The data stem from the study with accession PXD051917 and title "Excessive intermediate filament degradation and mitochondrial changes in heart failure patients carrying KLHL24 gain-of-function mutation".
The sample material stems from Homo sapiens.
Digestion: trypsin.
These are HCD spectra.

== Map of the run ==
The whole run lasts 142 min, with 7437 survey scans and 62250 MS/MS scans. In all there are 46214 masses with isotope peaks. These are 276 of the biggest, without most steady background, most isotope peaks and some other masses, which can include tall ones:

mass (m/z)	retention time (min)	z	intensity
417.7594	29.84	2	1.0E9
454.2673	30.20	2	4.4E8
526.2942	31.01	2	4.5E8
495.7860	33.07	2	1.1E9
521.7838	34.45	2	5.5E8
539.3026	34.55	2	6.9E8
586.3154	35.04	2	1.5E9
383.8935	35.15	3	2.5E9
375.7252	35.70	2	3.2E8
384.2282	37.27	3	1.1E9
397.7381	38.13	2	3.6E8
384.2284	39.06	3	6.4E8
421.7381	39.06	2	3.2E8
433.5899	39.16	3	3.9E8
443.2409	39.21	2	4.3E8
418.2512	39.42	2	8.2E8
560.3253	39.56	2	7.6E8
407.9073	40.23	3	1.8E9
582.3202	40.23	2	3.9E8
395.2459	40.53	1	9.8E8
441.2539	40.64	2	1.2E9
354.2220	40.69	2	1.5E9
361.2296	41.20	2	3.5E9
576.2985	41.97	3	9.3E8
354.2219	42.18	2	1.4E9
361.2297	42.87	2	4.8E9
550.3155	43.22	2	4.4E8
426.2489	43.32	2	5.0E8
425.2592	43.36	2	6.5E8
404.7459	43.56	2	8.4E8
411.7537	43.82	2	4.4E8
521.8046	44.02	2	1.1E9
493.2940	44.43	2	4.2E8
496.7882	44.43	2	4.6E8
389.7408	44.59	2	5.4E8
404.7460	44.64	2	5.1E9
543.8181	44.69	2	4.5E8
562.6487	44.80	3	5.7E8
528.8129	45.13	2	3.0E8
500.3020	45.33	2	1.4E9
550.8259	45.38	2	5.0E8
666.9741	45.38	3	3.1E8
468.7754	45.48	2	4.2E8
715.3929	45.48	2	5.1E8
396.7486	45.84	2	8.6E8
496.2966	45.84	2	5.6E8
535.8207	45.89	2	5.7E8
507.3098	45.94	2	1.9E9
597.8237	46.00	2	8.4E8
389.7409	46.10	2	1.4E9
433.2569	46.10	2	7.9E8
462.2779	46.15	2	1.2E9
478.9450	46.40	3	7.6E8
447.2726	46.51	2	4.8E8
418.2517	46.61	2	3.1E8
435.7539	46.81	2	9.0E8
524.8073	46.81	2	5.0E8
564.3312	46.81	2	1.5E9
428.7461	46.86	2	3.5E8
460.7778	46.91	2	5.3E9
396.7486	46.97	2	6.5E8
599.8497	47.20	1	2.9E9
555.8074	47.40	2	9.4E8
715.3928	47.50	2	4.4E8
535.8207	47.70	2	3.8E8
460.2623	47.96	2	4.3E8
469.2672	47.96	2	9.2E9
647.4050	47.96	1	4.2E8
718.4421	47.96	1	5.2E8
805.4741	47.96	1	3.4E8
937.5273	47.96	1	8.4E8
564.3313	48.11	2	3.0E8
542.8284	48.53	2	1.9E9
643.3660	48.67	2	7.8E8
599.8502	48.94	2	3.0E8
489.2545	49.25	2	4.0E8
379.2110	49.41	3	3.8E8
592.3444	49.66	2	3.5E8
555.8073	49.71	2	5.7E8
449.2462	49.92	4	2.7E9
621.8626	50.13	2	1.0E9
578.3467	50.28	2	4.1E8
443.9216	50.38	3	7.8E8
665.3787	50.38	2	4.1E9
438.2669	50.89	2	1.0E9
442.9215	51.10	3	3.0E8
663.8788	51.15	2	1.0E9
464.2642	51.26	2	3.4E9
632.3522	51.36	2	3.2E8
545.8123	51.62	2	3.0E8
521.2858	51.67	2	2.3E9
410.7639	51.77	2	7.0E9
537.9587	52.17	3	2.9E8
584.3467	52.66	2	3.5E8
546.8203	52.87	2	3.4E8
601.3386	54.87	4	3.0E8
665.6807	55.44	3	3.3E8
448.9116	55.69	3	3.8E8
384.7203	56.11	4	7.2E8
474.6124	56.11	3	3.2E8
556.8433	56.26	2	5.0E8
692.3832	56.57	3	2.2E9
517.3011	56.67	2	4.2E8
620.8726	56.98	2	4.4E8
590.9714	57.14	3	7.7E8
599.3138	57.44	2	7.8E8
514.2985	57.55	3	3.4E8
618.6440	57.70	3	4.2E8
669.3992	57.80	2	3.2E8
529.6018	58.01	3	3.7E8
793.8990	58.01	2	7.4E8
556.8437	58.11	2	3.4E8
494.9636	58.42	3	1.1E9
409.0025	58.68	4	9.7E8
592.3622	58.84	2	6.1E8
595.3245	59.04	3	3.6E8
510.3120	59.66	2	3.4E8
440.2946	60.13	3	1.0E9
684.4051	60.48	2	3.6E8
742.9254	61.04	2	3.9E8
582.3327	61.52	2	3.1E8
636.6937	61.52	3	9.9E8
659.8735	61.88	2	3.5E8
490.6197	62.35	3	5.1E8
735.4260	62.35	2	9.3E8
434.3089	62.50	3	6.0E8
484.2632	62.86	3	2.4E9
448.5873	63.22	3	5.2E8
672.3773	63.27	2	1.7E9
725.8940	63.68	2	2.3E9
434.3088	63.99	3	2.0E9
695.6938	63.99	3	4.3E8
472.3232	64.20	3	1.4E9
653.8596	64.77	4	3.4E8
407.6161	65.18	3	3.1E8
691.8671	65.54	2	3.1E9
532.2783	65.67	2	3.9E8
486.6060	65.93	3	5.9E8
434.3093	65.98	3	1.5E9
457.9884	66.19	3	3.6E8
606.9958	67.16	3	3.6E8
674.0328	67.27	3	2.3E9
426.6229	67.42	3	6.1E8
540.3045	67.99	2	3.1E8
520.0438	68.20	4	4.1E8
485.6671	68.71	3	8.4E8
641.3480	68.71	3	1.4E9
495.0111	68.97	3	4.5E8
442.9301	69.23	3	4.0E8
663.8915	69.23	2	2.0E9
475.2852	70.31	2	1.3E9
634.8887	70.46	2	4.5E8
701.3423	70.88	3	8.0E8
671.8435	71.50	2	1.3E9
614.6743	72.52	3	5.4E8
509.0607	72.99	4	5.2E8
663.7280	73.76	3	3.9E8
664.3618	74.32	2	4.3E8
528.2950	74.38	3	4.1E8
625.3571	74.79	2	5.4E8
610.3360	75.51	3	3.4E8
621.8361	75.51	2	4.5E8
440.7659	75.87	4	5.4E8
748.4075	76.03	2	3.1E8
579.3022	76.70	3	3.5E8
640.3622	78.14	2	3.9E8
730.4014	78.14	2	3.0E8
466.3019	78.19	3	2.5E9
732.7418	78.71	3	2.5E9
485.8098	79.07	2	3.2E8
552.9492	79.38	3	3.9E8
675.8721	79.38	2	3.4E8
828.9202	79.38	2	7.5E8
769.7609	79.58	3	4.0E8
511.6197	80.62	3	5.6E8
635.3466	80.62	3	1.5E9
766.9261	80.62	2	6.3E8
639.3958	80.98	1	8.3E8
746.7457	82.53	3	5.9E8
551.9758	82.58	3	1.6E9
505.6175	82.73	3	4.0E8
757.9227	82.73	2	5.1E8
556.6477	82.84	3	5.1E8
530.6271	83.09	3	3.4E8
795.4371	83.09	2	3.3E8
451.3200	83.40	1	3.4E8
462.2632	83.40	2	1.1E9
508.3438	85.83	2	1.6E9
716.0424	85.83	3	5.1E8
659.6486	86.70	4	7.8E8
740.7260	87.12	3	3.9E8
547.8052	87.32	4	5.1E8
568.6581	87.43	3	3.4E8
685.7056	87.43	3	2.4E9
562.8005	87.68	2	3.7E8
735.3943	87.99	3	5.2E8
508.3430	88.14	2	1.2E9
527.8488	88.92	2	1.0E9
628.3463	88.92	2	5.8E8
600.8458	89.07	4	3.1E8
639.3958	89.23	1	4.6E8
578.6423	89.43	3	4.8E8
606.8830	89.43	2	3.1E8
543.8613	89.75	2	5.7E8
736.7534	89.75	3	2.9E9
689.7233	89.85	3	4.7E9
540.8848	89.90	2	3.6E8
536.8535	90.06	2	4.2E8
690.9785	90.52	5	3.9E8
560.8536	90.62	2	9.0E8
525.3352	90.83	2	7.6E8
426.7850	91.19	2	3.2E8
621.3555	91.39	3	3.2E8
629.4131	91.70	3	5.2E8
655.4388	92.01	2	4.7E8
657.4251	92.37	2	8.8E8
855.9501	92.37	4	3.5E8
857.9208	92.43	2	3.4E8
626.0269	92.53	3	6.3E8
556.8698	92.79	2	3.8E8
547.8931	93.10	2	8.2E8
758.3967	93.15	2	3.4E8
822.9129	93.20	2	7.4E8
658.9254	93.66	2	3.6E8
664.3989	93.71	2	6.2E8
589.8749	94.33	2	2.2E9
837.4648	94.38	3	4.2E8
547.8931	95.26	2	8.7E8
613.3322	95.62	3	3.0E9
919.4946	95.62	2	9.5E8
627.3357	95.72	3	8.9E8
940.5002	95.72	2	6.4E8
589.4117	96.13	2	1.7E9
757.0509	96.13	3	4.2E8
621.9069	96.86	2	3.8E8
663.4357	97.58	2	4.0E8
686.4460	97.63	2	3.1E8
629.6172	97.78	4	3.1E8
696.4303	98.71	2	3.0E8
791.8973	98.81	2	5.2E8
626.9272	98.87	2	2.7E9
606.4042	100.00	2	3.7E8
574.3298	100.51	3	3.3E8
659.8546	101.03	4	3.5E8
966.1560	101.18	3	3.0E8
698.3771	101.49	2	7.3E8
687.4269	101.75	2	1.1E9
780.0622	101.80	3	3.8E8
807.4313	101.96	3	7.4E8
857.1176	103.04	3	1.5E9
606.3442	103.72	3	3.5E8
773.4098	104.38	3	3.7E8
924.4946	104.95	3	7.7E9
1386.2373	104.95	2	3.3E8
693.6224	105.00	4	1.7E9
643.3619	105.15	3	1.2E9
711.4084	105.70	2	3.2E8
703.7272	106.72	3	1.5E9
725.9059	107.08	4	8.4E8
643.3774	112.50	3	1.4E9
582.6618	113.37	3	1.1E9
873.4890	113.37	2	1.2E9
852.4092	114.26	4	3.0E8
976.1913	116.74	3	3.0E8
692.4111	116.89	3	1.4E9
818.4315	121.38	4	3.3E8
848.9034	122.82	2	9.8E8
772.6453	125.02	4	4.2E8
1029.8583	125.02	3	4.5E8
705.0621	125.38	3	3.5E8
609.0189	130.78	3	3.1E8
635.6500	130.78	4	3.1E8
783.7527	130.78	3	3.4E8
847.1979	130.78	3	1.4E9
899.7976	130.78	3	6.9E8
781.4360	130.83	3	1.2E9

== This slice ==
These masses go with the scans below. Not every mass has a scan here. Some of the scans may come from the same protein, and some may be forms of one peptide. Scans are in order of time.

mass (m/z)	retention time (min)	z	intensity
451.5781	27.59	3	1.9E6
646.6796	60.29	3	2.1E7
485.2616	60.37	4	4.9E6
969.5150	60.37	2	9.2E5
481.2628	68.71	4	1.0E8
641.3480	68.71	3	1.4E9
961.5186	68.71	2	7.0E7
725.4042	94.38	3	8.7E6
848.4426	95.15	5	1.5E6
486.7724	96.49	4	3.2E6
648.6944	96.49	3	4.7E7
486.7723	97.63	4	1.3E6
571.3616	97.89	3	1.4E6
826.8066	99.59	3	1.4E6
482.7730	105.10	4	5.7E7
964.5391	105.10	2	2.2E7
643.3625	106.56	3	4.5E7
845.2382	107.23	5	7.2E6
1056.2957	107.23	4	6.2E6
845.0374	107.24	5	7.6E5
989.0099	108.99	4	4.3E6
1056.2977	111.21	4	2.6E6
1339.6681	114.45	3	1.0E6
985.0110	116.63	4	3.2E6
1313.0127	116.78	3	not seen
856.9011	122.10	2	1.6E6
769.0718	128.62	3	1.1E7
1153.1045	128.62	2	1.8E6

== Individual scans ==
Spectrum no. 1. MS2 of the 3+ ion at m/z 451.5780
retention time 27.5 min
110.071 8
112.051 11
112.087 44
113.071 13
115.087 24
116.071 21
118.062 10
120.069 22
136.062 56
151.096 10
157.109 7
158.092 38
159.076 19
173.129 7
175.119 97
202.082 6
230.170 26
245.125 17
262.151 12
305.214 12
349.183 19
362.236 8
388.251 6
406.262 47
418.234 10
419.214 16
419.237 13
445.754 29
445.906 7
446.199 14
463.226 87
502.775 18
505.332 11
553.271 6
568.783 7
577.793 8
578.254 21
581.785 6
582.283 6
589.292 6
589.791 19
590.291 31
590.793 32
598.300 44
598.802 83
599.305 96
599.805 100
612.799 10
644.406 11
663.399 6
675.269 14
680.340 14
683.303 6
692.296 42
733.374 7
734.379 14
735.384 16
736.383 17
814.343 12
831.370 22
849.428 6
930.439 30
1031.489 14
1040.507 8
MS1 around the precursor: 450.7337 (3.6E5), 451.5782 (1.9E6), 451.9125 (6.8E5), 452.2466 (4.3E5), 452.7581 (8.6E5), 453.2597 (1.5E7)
Peak labels:
112.09	R-NH3 immonium
157.11	y1-H2O
158.09	y1-NH3
175.12	y1
245.13	y2-NH3
262.15	y2
305.21	whole tag
349.18	y3
406.26	b1
445.75	b5²⁺
445.91	precursor-NH3³⁺
446.20	y4-NH3
463.23	y4
502.78	b6²⁺
505.33	b2
578.25	y5
644.41	b3-NH3
675.27	y6-NH3
692.30	y6
831.37	y7-NH3
930.44	y8-NH3
Sequences that fit:
* (tmtpro)-TVRNDNSSR	secure, 99%
From: Myosin-7 (MYH7, P12883) (or a close relative)

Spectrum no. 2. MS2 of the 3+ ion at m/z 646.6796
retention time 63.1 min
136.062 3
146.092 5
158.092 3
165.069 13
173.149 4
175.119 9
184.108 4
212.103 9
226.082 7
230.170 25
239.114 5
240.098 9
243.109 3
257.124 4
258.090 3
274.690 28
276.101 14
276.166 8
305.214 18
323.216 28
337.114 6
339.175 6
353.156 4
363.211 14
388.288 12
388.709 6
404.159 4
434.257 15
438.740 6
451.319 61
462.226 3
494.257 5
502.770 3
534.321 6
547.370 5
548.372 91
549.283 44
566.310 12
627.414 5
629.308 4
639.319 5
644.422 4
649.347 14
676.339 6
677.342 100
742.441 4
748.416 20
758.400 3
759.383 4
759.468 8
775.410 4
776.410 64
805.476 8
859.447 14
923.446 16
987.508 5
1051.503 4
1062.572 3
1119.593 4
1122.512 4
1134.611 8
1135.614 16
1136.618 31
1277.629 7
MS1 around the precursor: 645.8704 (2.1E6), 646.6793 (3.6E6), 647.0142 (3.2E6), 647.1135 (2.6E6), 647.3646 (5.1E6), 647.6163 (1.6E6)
Peak labels:
184.11	int(NP-CO)
212.10	int(NP)
243.11	int(QN)
257.12	int(QQ)
274.69	y2²⁺
276.10	int(M(ox)Q)
305.21	whole tag
323.22	y3²⁺
404.16	int(M(ox)QQ)
434.26	b1
451.32	y1
548.37	y2
549.28	b2
627.41	y3-H2O
649.35	a3
677.34	b3
742.44	y4-NH3
748.42	a4
758.40	b4-H2O
759.38	b4-NH3
759.47	y4
776.41	b4
859.45	b5-CH4SO
923.45	b5
987.51	b6-CH4SO
1051.50	b6
Sequences that fit:
* (tmtpro)-EDQVM(ox)QQNPPK(tmtpro)	secure, 99%
From: Myosin-7 (MYH7, P12883)

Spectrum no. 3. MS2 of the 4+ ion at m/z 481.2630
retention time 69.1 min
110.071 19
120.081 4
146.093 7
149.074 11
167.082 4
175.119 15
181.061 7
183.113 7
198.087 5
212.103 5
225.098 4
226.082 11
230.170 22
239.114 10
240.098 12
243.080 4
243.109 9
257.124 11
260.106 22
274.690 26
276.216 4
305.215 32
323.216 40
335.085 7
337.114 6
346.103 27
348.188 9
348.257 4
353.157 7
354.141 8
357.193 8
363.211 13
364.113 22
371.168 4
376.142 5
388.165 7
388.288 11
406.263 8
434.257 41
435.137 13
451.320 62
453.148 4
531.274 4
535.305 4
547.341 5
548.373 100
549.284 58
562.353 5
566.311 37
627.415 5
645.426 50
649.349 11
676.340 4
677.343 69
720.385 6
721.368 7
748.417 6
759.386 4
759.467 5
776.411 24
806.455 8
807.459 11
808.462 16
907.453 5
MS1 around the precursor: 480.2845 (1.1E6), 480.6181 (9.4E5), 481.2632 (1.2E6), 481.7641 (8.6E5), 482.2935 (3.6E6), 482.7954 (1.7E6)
Compared with scan 2, this peptide measures about 15.99 Da lighter. Shared peaks include scan 2's b2, b3, b4, y1, y2, y2²⁺, y3²⁺ and y4. Moved by the same mass: scan 2's b5 to 907.45.
Peak labels:
212.10	int(NP)
243.11	int(QN)
257.12	int(QQ)
260.11	int(MQ)
274.69	y2²⁺
305.22	whole tag
323.22	y3²⁺
371.17	int(QQN)
388.17	int(MQQ)
406.26	a1
434.26	b1
451.32	y1
531.27	b2-H2O
548.37	y2
549.28	b2
627.42	y3-H2O
645.43	y3
649.35	a3
677.34	b3
748.42	a4
759.39	b4-NH3
759.47	y4
776.41	b4
907.45	b5
Sequences that fit:
* (tmtpro)-EDQVMQQNPPK(tmtpro)	secure, 99%
From: Myosin-7 (MYH7, P12883)

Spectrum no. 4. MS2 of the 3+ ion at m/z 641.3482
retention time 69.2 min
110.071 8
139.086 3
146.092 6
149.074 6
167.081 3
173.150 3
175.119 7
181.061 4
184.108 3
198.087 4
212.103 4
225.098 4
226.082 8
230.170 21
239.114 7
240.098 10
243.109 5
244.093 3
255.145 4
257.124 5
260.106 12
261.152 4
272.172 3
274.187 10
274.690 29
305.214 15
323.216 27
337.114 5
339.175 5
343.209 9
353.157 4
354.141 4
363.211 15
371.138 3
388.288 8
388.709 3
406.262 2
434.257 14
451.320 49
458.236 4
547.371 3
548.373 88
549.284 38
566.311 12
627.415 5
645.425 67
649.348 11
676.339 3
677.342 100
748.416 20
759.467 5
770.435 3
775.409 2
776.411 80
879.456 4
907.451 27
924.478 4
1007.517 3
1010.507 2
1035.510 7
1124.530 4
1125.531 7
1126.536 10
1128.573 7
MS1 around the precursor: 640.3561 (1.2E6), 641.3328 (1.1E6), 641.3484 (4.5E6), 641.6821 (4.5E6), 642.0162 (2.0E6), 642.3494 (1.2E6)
The same neutral mass as scan 3, in a different charge state and at about the same time. The peaks in common include that scan's b4, b5, y1, y2, y2²⁺, y3, y3²⁺ and y4.
Peak labels:
184.11	int(NP-CO)
212.10	int(NP)
243.11	int(QN)
244.09	int(DQ)
257.12	int(QQ)
260.11	int(MQ)
274.69	y2²⁺
305.21	whole tag
323.22	y3²⁺
406.26	a1
434.26	b1
451.32	y1
548.37	y2
549.28	b2
627.42	y3-H2O
645.43	y3
649.35	a3
677.34	b3
748.42	a4
759.47	y4
776.41	b4
879.46	a5
907.45	b5
1007.52	a6
1035.51	b6
Sequences that fit:
* (tmtpro)-EDQVMQQNPPK(tmtpro)	secure, 99%
From: Myosin-7 (MYH7, P12883)

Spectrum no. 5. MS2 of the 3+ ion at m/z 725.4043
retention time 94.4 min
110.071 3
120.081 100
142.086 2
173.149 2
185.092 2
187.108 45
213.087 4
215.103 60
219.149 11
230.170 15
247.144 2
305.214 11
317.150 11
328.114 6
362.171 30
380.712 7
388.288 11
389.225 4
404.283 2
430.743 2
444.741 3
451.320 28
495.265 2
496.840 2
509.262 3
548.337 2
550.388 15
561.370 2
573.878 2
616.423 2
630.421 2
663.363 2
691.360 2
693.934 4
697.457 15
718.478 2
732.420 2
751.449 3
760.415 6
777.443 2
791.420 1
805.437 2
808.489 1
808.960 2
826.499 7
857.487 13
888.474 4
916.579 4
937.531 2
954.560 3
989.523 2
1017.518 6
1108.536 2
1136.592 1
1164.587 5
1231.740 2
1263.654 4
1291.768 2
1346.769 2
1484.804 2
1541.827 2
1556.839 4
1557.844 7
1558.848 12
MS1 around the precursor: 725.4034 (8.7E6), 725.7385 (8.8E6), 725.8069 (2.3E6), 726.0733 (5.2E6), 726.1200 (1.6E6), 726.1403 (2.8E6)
Peak labels:
120.08	F immonium
185.09	int(PD-CO)
187.11	a2
213.09	int(PD)
215.10	b2
219.15	int(VF-CO)
247.14	int(VF)
305.21	whole tag
328.11	int(PDD)
362.17	b3
451.32	y1
548.34	int(DK(tmtpro))
550.39	y2
561.37	int(K(tmtpro)Q)
663.36	int(DDK(tmtpro))
693.93	y6²⁺
697.46	y3
751.45	y7²⁺
760.42	int(PDDK(tmtpro))
791.42	int(DDK(tmtpro)Q)
805.44	int(DK(tmtpro)QE)
808.49	y4-H2O
808.96	y8²⁺
826.50	y4
857.49	y9²⁺
888.47	int(PDDK(tmtpro)Q)
937.53	y5-NH3
954.56	y5
1017.52	int(PDDK(tmtpro)QE)
Sequences that fit:
* DVFVPDDK(tmtpro)QEFVK(tmtpro)	secure, 99%
From: Myosin-7 (MYH7, P12883)

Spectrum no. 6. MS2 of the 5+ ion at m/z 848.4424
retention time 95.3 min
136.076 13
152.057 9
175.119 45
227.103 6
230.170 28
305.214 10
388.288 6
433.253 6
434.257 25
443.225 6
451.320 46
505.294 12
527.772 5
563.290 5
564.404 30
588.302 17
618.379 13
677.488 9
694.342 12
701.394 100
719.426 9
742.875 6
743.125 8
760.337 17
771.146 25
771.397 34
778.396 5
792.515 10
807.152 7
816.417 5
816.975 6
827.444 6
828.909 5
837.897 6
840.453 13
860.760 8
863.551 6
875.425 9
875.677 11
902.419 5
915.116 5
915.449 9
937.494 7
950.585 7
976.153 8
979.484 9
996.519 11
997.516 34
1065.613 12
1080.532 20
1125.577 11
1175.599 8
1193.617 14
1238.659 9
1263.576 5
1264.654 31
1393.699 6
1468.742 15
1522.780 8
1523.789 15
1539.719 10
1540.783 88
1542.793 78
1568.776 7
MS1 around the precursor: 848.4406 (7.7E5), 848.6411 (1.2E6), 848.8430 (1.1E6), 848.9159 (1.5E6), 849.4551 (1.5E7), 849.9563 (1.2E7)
Peak labels:
136.08	Y immonium
305.21	whole tag
451.32	y1
564.40	y2
588.30	b7²⁺
677.49	y3
694.34	b9²⁺
701.39	b3-NH3
792.52	y4
837.90	b12²⁺
860.76	b18³⁺
863.55	y5
902.42	b13²⁺
915.12	b19³⁺
915.45	b19³⁺ 13C
950.59	y6
1175.60	b7
1522.78	y23-H2O²⁺
Sequences that fit:
* (tmtpro)-QREEQAEPDGTEEADK(tmtpro)SAYLM(ox)GLNSADLLK(tmtpro) via the M+1 peak	favoured, 75%
* (tmtpro)-QREEQAEPDGTEEADK(tmtpro)SAYLM(ox)GLN(deam)SADLLK(tmtpro)	outside chance, 15%
Either deamidation, or the instrument picked a heavier isotope.
From: Myosin-7 (MYH7, P12883)

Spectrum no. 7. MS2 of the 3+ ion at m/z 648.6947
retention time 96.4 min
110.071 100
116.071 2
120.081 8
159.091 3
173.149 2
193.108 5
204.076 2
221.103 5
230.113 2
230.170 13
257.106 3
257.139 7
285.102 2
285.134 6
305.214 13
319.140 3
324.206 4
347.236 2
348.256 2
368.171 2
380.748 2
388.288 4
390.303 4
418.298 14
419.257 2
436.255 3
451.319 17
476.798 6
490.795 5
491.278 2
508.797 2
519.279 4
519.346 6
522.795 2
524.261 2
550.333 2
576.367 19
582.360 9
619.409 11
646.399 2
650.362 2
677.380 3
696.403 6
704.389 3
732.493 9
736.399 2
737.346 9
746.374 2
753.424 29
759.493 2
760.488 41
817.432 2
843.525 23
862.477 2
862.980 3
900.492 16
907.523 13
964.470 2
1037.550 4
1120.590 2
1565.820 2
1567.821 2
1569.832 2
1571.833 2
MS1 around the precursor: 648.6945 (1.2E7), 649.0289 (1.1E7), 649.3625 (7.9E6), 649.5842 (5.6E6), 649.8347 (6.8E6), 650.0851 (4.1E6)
Peak labels:
110.07	H immonium
120.08	F immonium
230.11	int(TGA)
257.11	int(M(ox)H-CO)
257.14	int(HF-CO)
285.10	int(M(ox)H)
285.13	int(HF)
305.21	whole tag
319.14	int(FGN)
390.30	a1
418.30	b1
451.32	y1
519.28	y6²⁺
519.35	b2
522.80	b7²⁺
576.37	b3
582.36	y2
696.40	y3
732.49	a5
736.40	y4-NH3
753.42	y4
760.49	b5
843.53	b6-CH4SO
900.49	y5
907.52	b6
1037.55	y6
1120.59	y7-CH4SO
Sequences that fit:
* (tmtpro)-LTGAIM(ox)HFGNMK(tmtpro)	secure, 99%
From: Myosin-7 (MYH7, P12883) (or a close relative)

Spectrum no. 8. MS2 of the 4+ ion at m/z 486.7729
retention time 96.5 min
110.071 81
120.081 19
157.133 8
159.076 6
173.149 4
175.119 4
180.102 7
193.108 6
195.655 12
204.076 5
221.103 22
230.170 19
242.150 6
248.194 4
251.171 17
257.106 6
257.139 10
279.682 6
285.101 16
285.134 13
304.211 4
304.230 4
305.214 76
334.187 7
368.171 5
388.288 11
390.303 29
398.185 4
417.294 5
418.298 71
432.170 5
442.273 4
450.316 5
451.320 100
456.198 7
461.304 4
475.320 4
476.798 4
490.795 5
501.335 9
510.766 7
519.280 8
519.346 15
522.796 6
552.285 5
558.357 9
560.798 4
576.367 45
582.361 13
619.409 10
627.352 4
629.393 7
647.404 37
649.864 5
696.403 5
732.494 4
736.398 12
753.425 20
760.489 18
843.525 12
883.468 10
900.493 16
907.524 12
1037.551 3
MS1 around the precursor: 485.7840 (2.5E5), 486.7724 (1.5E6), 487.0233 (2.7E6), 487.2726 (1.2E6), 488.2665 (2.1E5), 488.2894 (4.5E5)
Same neutral mass as scan 7, at another charge and at about the same time. Shared peaks include scan 7's b7²⁺, y1, y2, y3, y4, y5, y6 and y6²⁺.
Peak labels:
110.07	H immonium
120.08	F immonium
159.08	int(TG)
242.15	int(GAI)
257.11	int(M(ox)H-CO)
257.14	int(HF-CO)
285.10	int(M(ox)H)
285.13	int(HF)
305.21	whole tag
390.30	a1
398.19	int(IM(ox)H)
418.30	b1
432.17	int(M(ox)HF)
451.32	y1
456.20	int(HFGN)
501.34	b2-H2O
510.77	y6-NH3²⁺
519.28	y6²⁺
519.35	b2
522.80	b7²⁺
558.36	b3-H2O
576.37	b3
582.36	y2
619.41	a4
629.39	b4-H2O
647.40	b4
696.40	y3
732.49	a5
736.40	y4-NH3
753.43	y4
760.49	b5
843.53	b6-CH4SO
883.47	y5-NH3
900.49	y5
907.52	b6
1037.55	y6
Sequences that fit:
* (tmtpro)-LTGAIM(ox)HFGNMK(tmtpro)	secure, 99%
From: Myosin-7 (MYH7, P12883) (or a close relative)

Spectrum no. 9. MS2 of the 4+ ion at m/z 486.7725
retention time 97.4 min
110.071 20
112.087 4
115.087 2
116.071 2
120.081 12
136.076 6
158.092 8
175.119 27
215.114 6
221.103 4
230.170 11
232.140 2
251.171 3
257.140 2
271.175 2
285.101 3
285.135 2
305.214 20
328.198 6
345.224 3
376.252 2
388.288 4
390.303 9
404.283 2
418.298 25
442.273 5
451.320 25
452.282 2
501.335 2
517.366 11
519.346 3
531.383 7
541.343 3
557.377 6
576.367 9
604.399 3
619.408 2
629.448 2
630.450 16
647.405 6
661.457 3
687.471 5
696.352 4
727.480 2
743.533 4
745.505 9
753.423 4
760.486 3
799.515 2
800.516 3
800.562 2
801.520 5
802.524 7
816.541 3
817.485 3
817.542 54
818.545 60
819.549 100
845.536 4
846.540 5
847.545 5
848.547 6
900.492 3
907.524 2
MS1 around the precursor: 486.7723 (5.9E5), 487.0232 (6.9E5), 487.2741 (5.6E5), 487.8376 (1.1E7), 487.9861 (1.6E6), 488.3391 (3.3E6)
The same neutral mass as scan 7, in a different charge state. Shared peaks include scan 7's b1, b2, b3, b5, b6, y1, y4 and y5.
Peak labels:
110.07	H immonium
120.08	F immonium
305.21	whole tag
390.30	a1
418.30	b1
451.32	y1
501.34	b2-H2O
519.35	b2
576.37	b3
619.41	a4
647.41	b4
753.42	y4
760.49	b5
900.49	y5
907.52	b6
Sequences that fit:
* (tmtpro)-LTGAIM(ox)HFGNMK(tmtpro)	secure, 98%
From: Myosin-7 (MYH7, P12883) (or a close relative)

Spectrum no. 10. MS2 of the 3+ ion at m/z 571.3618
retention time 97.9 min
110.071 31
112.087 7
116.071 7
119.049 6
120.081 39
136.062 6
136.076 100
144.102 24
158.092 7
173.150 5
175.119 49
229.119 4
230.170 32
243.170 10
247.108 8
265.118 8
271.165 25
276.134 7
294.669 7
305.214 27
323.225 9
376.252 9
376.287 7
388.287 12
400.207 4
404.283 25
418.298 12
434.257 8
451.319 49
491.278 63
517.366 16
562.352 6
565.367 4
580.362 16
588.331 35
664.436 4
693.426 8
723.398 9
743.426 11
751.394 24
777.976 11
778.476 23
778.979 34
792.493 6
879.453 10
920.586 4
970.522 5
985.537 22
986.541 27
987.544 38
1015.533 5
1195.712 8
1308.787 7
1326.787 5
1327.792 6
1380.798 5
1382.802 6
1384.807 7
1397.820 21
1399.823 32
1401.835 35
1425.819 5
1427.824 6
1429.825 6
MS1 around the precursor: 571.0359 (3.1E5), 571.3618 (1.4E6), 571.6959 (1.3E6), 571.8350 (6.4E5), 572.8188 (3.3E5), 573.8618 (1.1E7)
Peak labels:
112.09	R-NH3 immonium
120.08	F immonium
158.09	y1-NH3
175.12	y1
305.21	whole tag
376.29	a1
404.28	b1
517.37	b2
664.44	b3
792.49	b4
920.59	y5
1195.71	y7
1308.79	y8
Sequences that fit:
* (tmtpro)-VIFQLK(tmtpro)AER	secure, 99%
From: Myosin-7 (MYH7, P12883) (or a close relative)

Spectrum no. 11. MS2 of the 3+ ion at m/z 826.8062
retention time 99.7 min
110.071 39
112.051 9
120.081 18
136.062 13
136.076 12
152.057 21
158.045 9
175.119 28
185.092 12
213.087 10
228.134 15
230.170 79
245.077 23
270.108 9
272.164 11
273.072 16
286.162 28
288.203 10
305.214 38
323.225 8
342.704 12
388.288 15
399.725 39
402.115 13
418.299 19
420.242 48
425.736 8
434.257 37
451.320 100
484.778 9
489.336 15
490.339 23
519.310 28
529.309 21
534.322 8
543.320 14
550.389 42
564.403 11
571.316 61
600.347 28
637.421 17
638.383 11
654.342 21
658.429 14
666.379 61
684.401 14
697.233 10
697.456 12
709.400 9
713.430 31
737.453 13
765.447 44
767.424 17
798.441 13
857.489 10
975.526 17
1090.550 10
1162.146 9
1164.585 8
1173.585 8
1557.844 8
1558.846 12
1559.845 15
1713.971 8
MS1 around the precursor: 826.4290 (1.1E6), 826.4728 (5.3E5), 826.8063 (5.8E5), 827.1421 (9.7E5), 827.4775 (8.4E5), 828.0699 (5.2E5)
Compared with scan 5, the neutral mass is about 304.21 Da heavier. The peaks in common include that scan's y1, y2, y3 and y9²⁺. Shifted by that mass: that scan's b2 to 519.31, b3 to 666.38.
Peak labels:
120.08	F immonium
305.21	whole tag
420.24	b1
451.32	y1
519.31	b2
550.39	y2
638.38	a3
666.38	b3
697.46	y3
737.45	a4
765.45	b4
857.49	y9²⁺
1713.97	y9
Sequences that fit:
* (tmtpro)-DVFVPDDK(tmtpro)QEFVK(tmtpro)	secure, 99%
From: Myosin-7 (MYH7, P12883)

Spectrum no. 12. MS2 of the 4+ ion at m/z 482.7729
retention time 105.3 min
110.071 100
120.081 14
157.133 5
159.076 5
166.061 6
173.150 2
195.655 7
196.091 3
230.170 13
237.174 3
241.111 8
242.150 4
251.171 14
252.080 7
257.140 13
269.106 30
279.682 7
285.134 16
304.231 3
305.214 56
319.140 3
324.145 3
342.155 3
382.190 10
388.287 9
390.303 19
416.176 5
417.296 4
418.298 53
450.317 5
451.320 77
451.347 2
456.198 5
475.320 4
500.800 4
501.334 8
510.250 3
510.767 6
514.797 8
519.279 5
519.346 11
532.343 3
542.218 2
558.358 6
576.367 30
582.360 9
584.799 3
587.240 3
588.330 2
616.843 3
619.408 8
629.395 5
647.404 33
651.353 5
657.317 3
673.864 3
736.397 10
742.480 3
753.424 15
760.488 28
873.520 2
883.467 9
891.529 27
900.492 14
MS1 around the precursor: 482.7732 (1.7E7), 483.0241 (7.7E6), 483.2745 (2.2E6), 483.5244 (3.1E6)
Against scan 9, the neutral mass is about 16.00 Da lighter. Recurring here: scan 9's b1, b2, b3, b4, b5, y1, y4 and y5. Shifted by that mass: scan 9's b6 to 891.53.
Peak labels:
110.07	H immonium
120.08	F immonium
159.08	int(TG)
241.11	int(MH-CO)
242.15	int(GAI)
257.14	int(HF-CO)
269.11	int(MH)
285.13	int(HF)
305.21	whole tag
319.14	int(FGN)
342.16	int(HFG)
382.19	int(IMH)
390.30	a1
416.18	int(MHF)
418.30	b1
451.32	y1
456.20	int(HFGN)
501.33	b2-H2O
510.77	y6-NH3²⁺
514.80	b7²⁺
519.28	y6²⁺
519.35	b2
558.36	b3-H2O
576.37	b3
582.36	y2
584.80	y7²⁺
588.33	b8²⁺
616.84	b9²⁺
619.41	a4
629.40	b4-H2O
647.40	b4
673.86	b10²⁺
736.40	y4-NH3
742.48	b5-H2O
753.42	y4
760.49	b5
873.52	b6-H2O
883.47	y5-NH3
891.53	b6
900.49	y5
Sequences that fit:
* (tmtpro)-LTGAIMHFGNMK(tmtpro)	secure, 99%
From: Myosin-7 (MYH7, P12883) (or a close relative)

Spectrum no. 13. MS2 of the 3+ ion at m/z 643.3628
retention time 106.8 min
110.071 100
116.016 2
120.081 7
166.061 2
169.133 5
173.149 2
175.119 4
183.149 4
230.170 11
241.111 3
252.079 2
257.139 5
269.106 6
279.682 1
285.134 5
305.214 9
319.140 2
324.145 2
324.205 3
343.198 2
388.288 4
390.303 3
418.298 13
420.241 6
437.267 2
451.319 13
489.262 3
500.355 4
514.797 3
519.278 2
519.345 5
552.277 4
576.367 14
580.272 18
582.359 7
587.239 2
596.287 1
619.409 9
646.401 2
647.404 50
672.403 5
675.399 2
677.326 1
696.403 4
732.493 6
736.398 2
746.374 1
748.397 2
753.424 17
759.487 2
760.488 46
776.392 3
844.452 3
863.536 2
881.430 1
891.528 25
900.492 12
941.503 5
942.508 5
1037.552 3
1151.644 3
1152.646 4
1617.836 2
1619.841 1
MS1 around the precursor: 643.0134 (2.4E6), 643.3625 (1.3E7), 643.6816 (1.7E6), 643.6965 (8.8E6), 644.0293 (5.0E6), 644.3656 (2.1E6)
Same neutral mass as scan 12, at another charge, but 2 min later. Shared peaks include scan 12's b5, b6, b7²⁺, y1, y2, y4, y5 and y6²⁺.
Peak labels:
110.07	H immonium
120.08	F immonium
241.11	int(MH-CO)
257.14	int(HF-CO)
269.11	int(MH)
285.13	int(HF)
305.21	whole tag
319.14	int(FGN)
343.20	int(TGAI)
390.30	a1
418.30	b1
451.32	y1
514.80	b7²⁺
519.28	y6²⁺
519.35	b2
576.37	b3
582.36	y2
619.41	a4
647.40	b4
696.40	y3
732.49	a5
736.40	y4-NH3
753.42	y4
760.49	b5
863.54	a6
891.53	b6
900.49	y5
1037.55	y6
Sequences that fit:
* (tmtpro)-LTGAIMHFGNMK(tmtpro)	secure, 99%
From: Myosin-7 (MYH7, P12883) (or a close relative)
Another precursor seems to contribute: (tmtpro)-DC(cam)PVPLPGDGDLLVR (3+, m/z 643.01): y1 175.12, y4 500.36, b2 580.27, y6 672.40, b3 677.33, b4 776.39, y8 844.45, y9 941.50, y11 1151.64

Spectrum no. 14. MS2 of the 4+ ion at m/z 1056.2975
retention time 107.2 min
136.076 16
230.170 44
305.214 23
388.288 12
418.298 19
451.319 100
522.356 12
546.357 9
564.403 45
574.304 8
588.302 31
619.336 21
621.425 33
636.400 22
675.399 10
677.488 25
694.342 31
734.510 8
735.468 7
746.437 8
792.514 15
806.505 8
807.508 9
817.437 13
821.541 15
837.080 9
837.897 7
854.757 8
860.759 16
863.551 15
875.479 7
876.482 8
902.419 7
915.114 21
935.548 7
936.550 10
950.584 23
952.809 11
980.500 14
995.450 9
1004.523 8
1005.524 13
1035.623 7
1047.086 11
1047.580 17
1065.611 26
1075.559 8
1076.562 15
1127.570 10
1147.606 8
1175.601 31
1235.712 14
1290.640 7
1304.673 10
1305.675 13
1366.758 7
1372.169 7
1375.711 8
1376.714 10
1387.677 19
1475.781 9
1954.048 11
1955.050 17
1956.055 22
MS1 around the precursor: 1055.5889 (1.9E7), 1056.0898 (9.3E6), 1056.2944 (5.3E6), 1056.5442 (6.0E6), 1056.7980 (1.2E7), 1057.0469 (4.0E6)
Peak labels:
136.08	Y immonium
305.21	whole tag
451.32	y1
564.40	y2
588.30	b7²⁺
677.49	y3
694.34	b9²⁺
792.51	y4
837.08	b17³⁺
837.90	b12²⁺
860.76	b18³⁺
863.55	y5
902.42	b13²⁺
915.11	b19³⁺
950.58	y6
952.81	b20³⁺
995.45	b15²⁺
1065.61	y7
1147.61	a7
1175.60	b7
1235.71	y9
1290.64	b18²⁺
1366.76	y10
1372.17	b19²⁺
1387.68	b9
Sequences that fit:
* (tmtpro)-QREEQAEPDGTEEADK(tmtpro)SAYLMGLN(deam)SADLLK(tmtpro)	secure, 98%
From: Myosin-7 (MYH7, P12883)

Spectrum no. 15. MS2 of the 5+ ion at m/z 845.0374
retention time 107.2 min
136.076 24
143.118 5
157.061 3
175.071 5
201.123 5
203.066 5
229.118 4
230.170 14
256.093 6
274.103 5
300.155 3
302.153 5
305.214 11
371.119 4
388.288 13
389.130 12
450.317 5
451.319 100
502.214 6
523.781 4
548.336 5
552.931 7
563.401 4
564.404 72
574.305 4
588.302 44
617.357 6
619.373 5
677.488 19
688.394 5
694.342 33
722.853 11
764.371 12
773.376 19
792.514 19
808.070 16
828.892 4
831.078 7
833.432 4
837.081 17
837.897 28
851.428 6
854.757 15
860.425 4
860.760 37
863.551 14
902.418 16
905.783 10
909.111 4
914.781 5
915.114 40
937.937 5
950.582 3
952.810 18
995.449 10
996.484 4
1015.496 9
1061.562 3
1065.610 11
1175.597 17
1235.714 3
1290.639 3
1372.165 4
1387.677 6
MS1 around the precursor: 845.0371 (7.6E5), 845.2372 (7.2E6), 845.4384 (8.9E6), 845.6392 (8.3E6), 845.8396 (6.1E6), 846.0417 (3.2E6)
Relative to scan 14, this peptide measures about 1.01 Da lighter. The peaks in common include scan 14's b19³⁺, b20³⁺, y1, y2, y3, y4, y5 and y6.
Peak labels:
136.08	Y immonium
201.12	int(DL-CO)
229.12	int(DL)
256.09	int(DGT-H2O)
274.10	int(DGT)
300.16	int(ADL)
302.15	int(LMG)
305.21	whole tag
451.32	y1
523.78	b6²⁺
548.34	int(DK(tmtpro))
564.40	y2
588.30	b7²⁺
619.37	int(ADK(tmtpro))
677.49	y3
694.34	b9²⁺
722.85	b10²⁺
764.37	b11-H2O²⁺
773.38	b11²⁺
792.51	y4
808.07	b16³⁺
828.89	b12-H2O²⁺
837.08	b17³⁺
837.90	b12²⁺
860.76	b18³⁺
863.55	y5
902.42	b13²⁺
915.11	b19³⁺
937.94	b14²⁺
950.58	y6
952.81	b20³⁺
995.45	b15²⁺
996.48	b21³⁺
1015.50	b22³⁺
1175.60	b7
1290.64	b18²⁺
1372.17	b19²⁺
1387.68	b9
Sequences that fit:
* (tmtpro)-QREEQAEPDGTEEADK(tmtpro)SAYLMGLNSADLLK(tmtpro)	probable, 90%
From: Myosin-7 (MYH7, P12883)

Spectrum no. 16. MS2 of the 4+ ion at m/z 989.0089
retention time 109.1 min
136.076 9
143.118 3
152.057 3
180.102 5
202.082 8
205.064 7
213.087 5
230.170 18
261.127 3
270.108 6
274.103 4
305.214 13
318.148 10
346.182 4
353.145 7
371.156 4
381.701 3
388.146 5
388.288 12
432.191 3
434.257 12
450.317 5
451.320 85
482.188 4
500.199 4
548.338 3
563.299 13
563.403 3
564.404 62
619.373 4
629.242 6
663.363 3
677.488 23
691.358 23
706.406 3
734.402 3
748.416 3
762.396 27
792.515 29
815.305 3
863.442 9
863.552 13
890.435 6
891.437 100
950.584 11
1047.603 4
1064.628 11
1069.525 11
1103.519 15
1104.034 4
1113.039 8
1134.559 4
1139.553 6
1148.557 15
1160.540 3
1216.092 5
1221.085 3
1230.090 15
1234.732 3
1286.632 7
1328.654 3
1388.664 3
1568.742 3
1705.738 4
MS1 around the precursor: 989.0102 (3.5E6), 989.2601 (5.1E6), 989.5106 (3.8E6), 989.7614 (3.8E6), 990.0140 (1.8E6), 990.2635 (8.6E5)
Relative to scan 15, the neutral mass is about 268.14 Da lighter. Shared peaks include scan 15's y1, y2, y3, y4, y5 and y6.
Peak labels:
136.08	Y immonium
202.08	int(NS)
205.06	int(M(ox)G)
213.09	int(PD)
261.13	int(LM(ox))
270.11	int(PDG)
274.10	int(DGT)
305.21	whole tag
318.15	int(LM(ox)G)
371.16	int(PDGT)
388.15	int(NSAD)
432.19	int(M(ox)GLN)
434.26	b1
451.32	y1
500.20	int(PDGTE)
548.34	int(DK(tmtpro))
563.30	b2
564.40	y2
619.37	int(ADK(tmtpro))
629.24	int(PDGTEE)
663.36	a3
677.49	y3
691.36	b3
706.41	int(ADK(tmtpro)S)
734.40	a4
748.42	int(EADK(tmtpro))
762.40	b4
792.52	y4
863.44	a5
863.55	y5
891.44	b5
950.58	y6
1047.60	y7-NH3
1064.63	y7
1069.53	b14²⁺
1103.52	b7
1104.03	b15-H2O²⁺
1113.04	b15²⁺
1139.55	b16-H2O²⁺
1148.56	b16²⁺
1160.54	b8
1221.09	b17-H2O²⁺
1230.09	b17²⁺
1234.73	y9
1286.63	b18²⁺
1388.66	b20²⁺
1705.74	b13
Sequences that fit:
* (tmtpro)-EEQAEPDGTEEADK(tmtpro)SAYLM(ox)GLNSADLLK(tmtpro)	secure, 99%
From: Myosin-7 (MYH7, P12883)

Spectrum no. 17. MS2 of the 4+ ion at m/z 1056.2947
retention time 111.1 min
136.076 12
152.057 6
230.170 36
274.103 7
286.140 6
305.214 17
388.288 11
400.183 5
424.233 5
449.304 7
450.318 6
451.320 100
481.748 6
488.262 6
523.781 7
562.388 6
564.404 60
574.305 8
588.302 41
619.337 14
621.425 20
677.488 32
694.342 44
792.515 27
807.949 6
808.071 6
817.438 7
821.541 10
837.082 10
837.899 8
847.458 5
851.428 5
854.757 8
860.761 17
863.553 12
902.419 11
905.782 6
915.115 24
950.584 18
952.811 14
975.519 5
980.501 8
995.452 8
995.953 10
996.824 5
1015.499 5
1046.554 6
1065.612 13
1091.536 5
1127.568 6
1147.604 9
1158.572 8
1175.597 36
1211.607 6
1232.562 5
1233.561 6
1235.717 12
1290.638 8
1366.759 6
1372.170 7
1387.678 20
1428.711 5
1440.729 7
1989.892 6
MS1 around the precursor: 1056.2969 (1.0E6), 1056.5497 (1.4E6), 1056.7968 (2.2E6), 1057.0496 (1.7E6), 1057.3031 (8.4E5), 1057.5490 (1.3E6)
Same precursor as scan 14, but 4 min later. The peaks in common include scan 14's y2, y3, y4, y5, y6, y7, y9 and y10.
Peak labels:
136.08	Y immonium
274.10	int(DGT)
286.14	int(GLN(deam))
305.21	whole tag
424.23	b4²⁺
451.32	y1
488.26	b5²⁺
523.78	b6²⁺
564.40	y2
588.30	b7²⁺
677.49	y3
694.34	b9²⁺
792.52	y4
808.07	b16³⁺
837.08	b17³⁺
837.90	b12²⁺
847.46	b4
860.76	b18³⁺
863.55	y5
902.42	b13²⁺
915.12	b19³⁺
950.58	y6
952.81	b20³⁺
975.52	b5
995.45	b15²⁺
995.95	b15²⁺ 13C
1015.50	b22³⁺
1046.55	b6
1065.61	y7
1091.54	b24³⁺
1147.60	a7
1158.57	b7-NH3
1175.60	b7
1211.61	b16²⁺
1235.72	y9
1290.64	b18²⁺
1366.76	y10
1372.17	b19²⁺
1387.68	b9
1428.71	b20²⁺
1989.89	b15
Sequences that fit:
* (tmtpro)-QREEQAEPDGTEEADK(tmtpro)SAYLMGLN(deam)SADLLK(tmtpro)	secure, 99%
From: Myosin-7 (MYH7, P12883)

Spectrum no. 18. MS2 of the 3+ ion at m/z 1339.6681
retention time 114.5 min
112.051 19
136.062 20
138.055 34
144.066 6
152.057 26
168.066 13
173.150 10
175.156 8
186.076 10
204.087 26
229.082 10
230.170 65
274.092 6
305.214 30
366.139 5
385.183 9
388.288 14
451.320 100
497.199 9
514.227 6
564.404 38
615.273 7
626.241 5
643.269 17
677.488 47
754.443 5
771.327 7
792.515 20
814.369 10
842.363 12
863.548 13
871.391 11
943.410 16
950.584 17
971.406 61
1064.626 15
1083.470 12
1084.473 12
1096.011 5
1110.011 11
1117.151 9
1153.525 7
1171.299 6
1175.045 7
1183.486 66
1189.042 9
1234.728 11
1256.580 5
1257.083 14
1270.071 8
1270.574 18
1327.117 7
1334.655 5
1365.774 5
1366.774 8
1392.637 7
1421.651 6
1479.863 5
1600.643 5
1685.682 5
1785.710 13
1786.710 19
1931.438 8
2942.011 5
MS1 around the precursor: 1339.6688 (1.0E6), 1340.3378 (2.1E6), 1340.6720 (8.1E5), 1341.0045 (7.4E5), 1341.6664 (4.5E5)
Peak labels: nothing assigned
Sequences that fit: no confident match

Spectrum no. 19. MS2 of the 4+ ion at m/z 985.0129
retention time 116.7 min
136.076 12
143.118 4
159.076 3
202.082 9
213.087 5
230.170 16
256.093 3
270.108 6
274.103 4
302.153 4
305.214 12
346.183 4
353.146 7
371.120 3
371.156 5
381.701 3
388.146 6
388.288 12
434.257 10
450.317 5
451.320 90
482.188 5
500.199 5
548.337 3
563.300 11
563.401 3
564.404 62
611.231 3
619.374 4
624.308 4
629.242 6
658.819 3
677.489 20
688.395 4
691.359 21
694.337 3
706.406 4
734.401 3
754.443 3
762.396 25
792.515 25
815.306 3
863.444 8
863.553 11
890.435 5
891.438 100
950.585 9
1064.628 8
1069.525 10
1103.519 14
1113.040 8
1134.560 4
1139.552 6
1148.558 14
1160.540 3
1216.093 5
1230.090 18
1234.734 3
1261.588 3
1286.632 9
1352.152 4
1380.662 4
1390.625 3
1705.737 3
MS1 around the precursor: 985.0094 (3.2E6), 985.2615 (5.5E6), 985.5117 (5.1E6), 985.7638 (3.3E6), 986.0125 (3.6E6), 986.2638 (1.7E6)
Against scan 16, this peptide measures about 15.98 Da lighter. The peaks in common include scan 16's y1, y2, y3, y4, y5, y6, y7 and y9. Moved by the same mass, divided by the ion's charge: scan 16's b20²⁺ to 1380.66.
Peak labels:
136.08	Y immonium
159.08	int(GT)
202.08	int(NS)
213.09	int(PD)
256.09	int(DGT-H2O)
270.11	int(PDG)
274.10	int(DGT)
302.15	int(LMG)
305.21	whole tag
371.16	int(PDGT)
388.15	int(NSAD)
434.26	b1
451.32	y1
500.20	int(PDGTE)
548.34	int(DK(tmtpro))
563.30	b2
564.40	y2
619.37	int(ADK(tmtpro))
629.24	int(PDGTEE)
677.49	y3
691.36	b3
706.41	int(ADK(tmtpro)S)
734.40	a4
754.44	int(K(tmtpro)SAY)
762.40	b4
792.52	y4
863.44	a5
863.55	y5
891.44	b5
950.59	y6
1064.63	y7
1069.53	b14²⁺
1103.52	b7
1113.04	b15²⁺
1139.55	b16-H2O²⁺
1148.56	b16²⁺
1160.54	b8
1230.09	b17²⁺
1234.73	y9
1261.59	b9
1286.63	b18²⁺
1352.15	b19²⁺
1380.66	b20²⁺
1390.63	b10
1705.74	b13
Sequences that fit:
* (tmtpro)-EEQAEPDGTEEADK(tmtpro)SAYLMGLNSADLLK(tmtpro)	secure, 99%
From: Myosin-7 (MYH7, P12883)

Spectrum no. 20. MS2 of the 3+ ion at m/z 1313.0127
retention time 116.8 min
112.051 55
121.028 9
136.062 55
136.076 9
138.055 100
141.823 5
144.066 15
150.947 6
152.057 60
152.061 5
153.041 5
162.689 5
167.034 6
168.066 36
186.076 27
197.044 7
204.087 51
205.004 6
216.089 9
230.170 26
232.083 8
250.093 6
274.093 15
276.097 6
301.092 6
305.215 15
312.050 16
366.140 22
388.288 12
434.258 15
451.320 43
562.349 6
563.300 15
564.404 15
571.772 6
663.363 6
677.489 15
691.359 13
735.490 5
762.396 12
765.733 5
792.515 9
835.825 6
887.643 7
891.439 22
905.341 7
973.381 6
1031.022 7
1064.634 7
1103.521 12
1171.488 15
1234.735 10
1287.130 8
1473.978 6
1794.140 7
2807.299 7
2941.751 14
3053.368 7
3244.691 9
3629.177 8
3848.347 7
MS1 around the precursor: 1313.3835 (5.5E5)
The same neutral mass as scan 19, at another charge and at about the same time. Recurring here: that scan's b5, b7, y1, y2, y3, y4, y7 and y9.
Peak labels:
136.08	Y immonium
305.22	whole tag
434.26	b1
451.32	y1
563.30	b2
564.40	y2
663.36	a3
677.49	y3
691.36	b3
762.40	b4
792.52	y4
891.44	b5
1064.63	y7
1103.52	b7
1234.74	y9
Sequences that fit:
* (tmtpro)-EEQAEPDGTEEADK(tmtpro)SAYLMGLNSADLLK(tmtpro)	probable, 90%
From: Myosin-7 (MYH7, P12883)

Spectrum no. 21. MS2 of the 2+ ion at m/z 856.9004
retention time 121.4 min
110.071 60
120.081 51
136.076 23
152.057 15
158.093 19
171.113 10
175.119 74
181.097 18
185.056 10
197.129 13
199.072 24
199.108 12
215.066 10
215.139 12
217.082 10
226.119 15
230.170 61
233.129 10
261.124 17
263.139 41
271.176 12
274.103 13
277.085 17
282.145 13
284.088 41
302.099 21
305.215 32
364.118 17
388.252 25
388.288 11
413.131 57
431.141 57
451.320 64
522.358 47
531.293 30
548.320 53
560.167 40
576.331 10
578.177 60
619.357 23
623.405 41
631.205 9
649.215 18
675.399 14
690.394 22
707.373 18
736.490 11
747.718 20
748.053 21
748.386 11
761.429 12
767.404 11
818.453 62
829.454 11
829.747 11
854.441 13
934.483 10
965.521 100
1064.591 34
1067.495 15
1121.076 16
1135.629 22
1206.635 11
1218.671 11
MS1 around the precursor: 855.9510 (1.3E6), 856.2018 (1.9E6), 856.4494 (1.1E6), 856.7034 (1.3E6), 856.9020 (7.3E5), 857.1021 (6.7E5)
Peak labels:
120.08	F immonium
136.08	Y immonium
158.09	y1-NH3
171.11	int(AV)
175.12	y1
199.07	int(SE-H2O)
215.07	b2
217.08	int(SE)
233.13	int(PY-CO)
261.12	int(PY)
271.18	y2-NH3
274.10	a3
277.09	int(EM(ox))
284.09	b3-H2O
302.10	b3
364.12	int(SEM(ox))
413.13	b4-H2O
431.14	b4
531.29	y4-NH3
548.32	y4
560.17	b5-H2O
578.18	b5
619.36	y5
631.21	b6-H2O
649.22	b6
690.39	y6
761.43	y7
818.45	y8
965.52	y9
1064.59	y10
1135.63	y11
1218.67	y12-CH4SO
Sequences that fit:
* (ac)-GDSEM(ox)AVFGAAAPYLR	secure, 99%
From: Myosin-7 (MYH7, P12883)

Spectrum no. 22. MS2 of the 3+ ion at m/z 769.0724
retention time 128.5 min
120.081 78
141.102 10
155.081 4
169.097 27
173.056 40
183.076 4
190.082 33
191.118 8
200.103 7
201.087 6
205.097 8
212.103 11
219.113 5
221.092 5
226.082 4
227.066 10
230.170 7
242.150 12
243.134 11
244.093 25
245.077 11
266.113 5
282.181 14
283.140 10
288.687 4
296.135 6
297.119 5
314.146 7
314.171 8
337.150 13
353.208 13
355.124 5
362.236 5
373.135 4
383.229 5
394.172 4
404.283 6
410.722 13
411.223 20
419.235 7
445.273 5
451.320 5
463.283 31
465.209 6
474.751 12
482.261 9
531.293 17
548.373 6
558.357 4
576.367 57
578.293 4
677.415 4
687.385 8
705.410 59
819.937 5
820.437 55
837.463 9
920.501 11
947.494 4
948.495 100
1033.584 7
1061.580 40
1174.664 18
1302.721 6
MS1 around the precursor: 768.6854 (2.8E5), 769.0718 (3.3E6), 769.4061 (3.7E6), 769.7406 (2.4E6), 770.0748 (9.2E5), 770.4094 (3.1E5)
Peak labels:
120.08	F immonium
141.10	int(PA-CO)
169.10	int(PA)
173.06	y2-NH3
183.08	int(EA-H2O)
190.08	y2
191.12	int(AF-CO)
200.10	int(QA)
201.09	int(EA)
205.10	int(FG)
212.10	int(NP)
219.11	int(AF)
227.07	int(ED-H2O)
242.15	int(QI)
243.13	int(LE)
244.09	int(DQ)
245.08	int(ED)
282.18	int(PAL)
283.14	int(ANP)
314.15	int(QAN)
314.17	int(ALE)
337.15	y3
355.12	int(EDQ-H2O)
362.24	b1
373.14	int(EDQ)
411.22	int(PALE)
445.27	b2-H2O
463.28	b2
482.26	int(PALEA)
548.37	a3
558.36	b3-H2O
576.37	b3
677.42	a4
705.41	b4
820.44	b5
920.50	a6
948.50	b6
1033.58	a7
1061.58	b7
1174.66	b8
1302.72	b9
Sequences that fit:
* (tmtpro)-GTLEDQIIQANPALEAFGN	secure, 99%
From: Myosin-7 (MYH7, P12883) (or a close relative)

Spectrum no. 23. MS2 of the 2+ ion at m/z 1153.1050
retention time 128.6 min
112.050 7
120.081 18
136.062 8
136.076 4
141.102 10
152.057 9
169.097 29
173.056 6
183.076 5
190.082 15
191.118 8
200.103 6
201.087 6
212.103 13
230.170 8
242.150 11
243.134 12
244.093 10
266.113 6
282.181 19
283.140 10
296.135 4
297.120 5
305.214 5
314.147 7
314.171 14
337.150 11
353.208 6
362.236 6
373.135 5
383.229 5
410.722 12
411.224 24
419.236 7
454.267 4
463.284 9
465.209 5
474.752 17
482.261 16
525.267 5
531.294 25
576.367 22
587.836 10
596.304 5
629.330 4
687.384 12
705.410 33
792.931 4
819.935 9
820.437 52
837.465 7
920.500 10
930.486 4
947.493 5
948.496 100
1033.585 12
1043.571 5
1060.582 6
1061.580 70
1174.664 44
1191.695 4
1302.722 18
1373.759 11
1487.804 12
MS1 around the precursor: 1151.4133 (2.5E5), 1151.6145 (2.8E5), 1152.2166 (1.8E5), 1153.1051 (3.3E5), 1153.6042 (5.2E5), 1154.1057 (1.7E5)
The same neutral mass as scan 22, at another charge and at about the same time. The peaks in common include scan 22's b4, b5, b6, b7, b8, b9, y2 and y3.
Peak labels:
120.08	F immonium
141.10	int(PA-CO)
169.10	int(PA)
173.06	y2-NH3
183.08	int(EA-H2O)
190.08	y2
200.10	int(QA)
201.09	int(EA)
212.10	int(NP)
242.15	int(QI)
243.13	int(LE)
244.09	int(DQ)
282.18	int(PAL)
283.14	int(ANP)
305.21	whole tag
314.15	int(QAN)
314.17	int(ALE)
337.15	y3
362.24	b1
373.14	int(EDQ)
411.22	int(PALE)
463.28	b2
482.26	int(PALEA)
576.37	b3
629.33	int(PALEAF)
705.41	b4
820.44	b5
920.50	a6
930.49	b6-H2O
948.50	b6
1033.59	a7
1043.57	b7-H2O
1061.58	b7
1174.66	b8
1302.72	b9
1373.76	b10
1487.80	b11
Sequences that fit:
* (tmtpro)-GTLEDQIIQANPALEAFGN	secure, 99%
From: Myosin-7 (MYH7, P12883) (or a close relative)

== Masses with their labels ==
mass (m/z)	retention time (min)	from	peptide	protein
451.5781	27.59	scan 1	(tmtpro)-TVRNDNSSR	MYH7 (or a close relative)
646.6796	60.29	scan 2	(tmtpro)-EDQVM(ox)QQNPPK(tmtpro)	MYH7
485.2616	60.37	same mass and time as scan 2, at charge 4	(tmtpro)-EDQVM(ox)QQNPPK(tmtpro)	MYH7
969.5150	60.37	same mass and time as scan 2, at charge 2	(tmtpro)-EDQVM(ox)QQNPPK(tmtpro)	MYH7
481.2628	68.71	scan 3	(tmtpro)-EDQVMQQNPPK(tmtpro)	MYH7
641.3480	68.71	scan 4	(tmtpro)-EDQVMQQNPPK(tmtpro)	MYH7
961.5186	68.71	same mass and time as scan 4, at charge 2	(tmtpro)-EDQVMQQNPPK(tmtpro)	MYH7
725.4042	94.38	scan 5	DVFVPDDK(tmtpro)QEFVK(tmtpro)	MYH7
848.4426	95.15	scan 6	(tmtpro)-QREEQAEPDGTEEADK(tmtpro)SAYLM(ox)GLNSADLLK(tmtpro) via the M+1 peak (uncertain)	MYH7
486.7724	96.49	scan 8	(tmtpro)-LTGAIM(ox)HFGNMK(tmtpro)	MYH7 (or a close relative)
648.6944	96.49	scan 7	(tmtpro)-LTGAIM(ox)HFGNMK(tmtpro)	MYH7 (or a close relative)
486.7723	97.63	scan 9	(tmtpro)-LTGAIM(ox)HFGNMK(tmtpro)	MYH7 (or a close relative)
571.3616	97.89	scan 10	(tmtpro)-VIFQLK(tmtpro)AER	MYH7 (or a close relative)
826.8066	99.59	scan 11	(tmtpro)-DVFVPDDK(tmtpro)QEFVK(tmtpro)	MYH7
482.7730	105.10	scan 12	(tmtpro)-LTGAIMHFGNMK(tmtpro)	MYH7 (or a close relative)
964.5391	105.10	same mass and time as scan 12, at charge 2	(tmtpro)-LTGAIMHFGNMK(tmtpro)	MYH7 (or a close relative)
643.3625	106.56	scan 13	(tmtpro)-LTGAIMHFGNMK(tmtpro)	MYH7 (or a close relative)
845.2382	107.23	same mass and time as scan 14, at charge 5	(tmtpro)-QREEQAEPDGTEEADK(tmtpro)SAYLMGLN(deam)SADLLK(tmtpro)	MYH7
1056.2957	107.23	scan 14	(tmtpro)-QREEQAEPDGTEEADK(tmtpro)SAYLMGLN(deam)SADLLK(tmtpro)	MYH7
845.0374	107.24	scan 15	(tmtpro)-QREEQAEPDGTEEADK(tmtpro)SAYLMGLNSADLLK(tmtpro)	MYH7
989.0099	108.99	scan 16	(tmtpro)-EEQAEPDGTEEADK(tmtpro)SAYLM(ox)GLNSADLLK(tmtpro)	MYH7
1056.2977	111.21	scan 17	(tmtpro)-QREEQAEPDGTEEADK(tmtpro)SAYLMGLN(deam)SADLLK(tmtpro)	MYH7
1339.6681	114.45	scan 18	unknown	-
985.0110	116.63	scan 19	(tmtpro)-EEQAEPDGTEEADK(tmtpro)SAYLMGLNSADLLK(tmtpro)	MYH7
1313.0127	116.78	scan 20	(tmtpro)-EEQAEPDGTEEADK(tmtpro)SAYLMGLNSADLLK(tmtpro)	MYH7
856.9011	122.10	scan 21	(ac)-GDSEM(ox)AVFGAAAPYLR	MYH7
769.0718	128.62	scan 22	(tmtpro)-GTLEDQIIQANPALEAFGN	MYH7 (or a close relative)
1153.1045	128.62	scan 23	(tmtpro)-GTLEDQIIQANPALEAFGN	MYH7 (or a close relative)

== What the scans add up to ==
- Scans 1, 2, 3, 4, 5, 6, 7, 8, 9, 10, 11, 12, 13, 14, 15, 16, 17, 19, 20, 21, 22 and 23: 9 peptides of Myosin-7 (MYH7, P12883). These scans cover residues 2-17, 36-48, 73-83, 214-232, 235-243, 273-281, 352-363 and 368-397 of its 1935 residues. 4 of the peptides could also come from a close relative.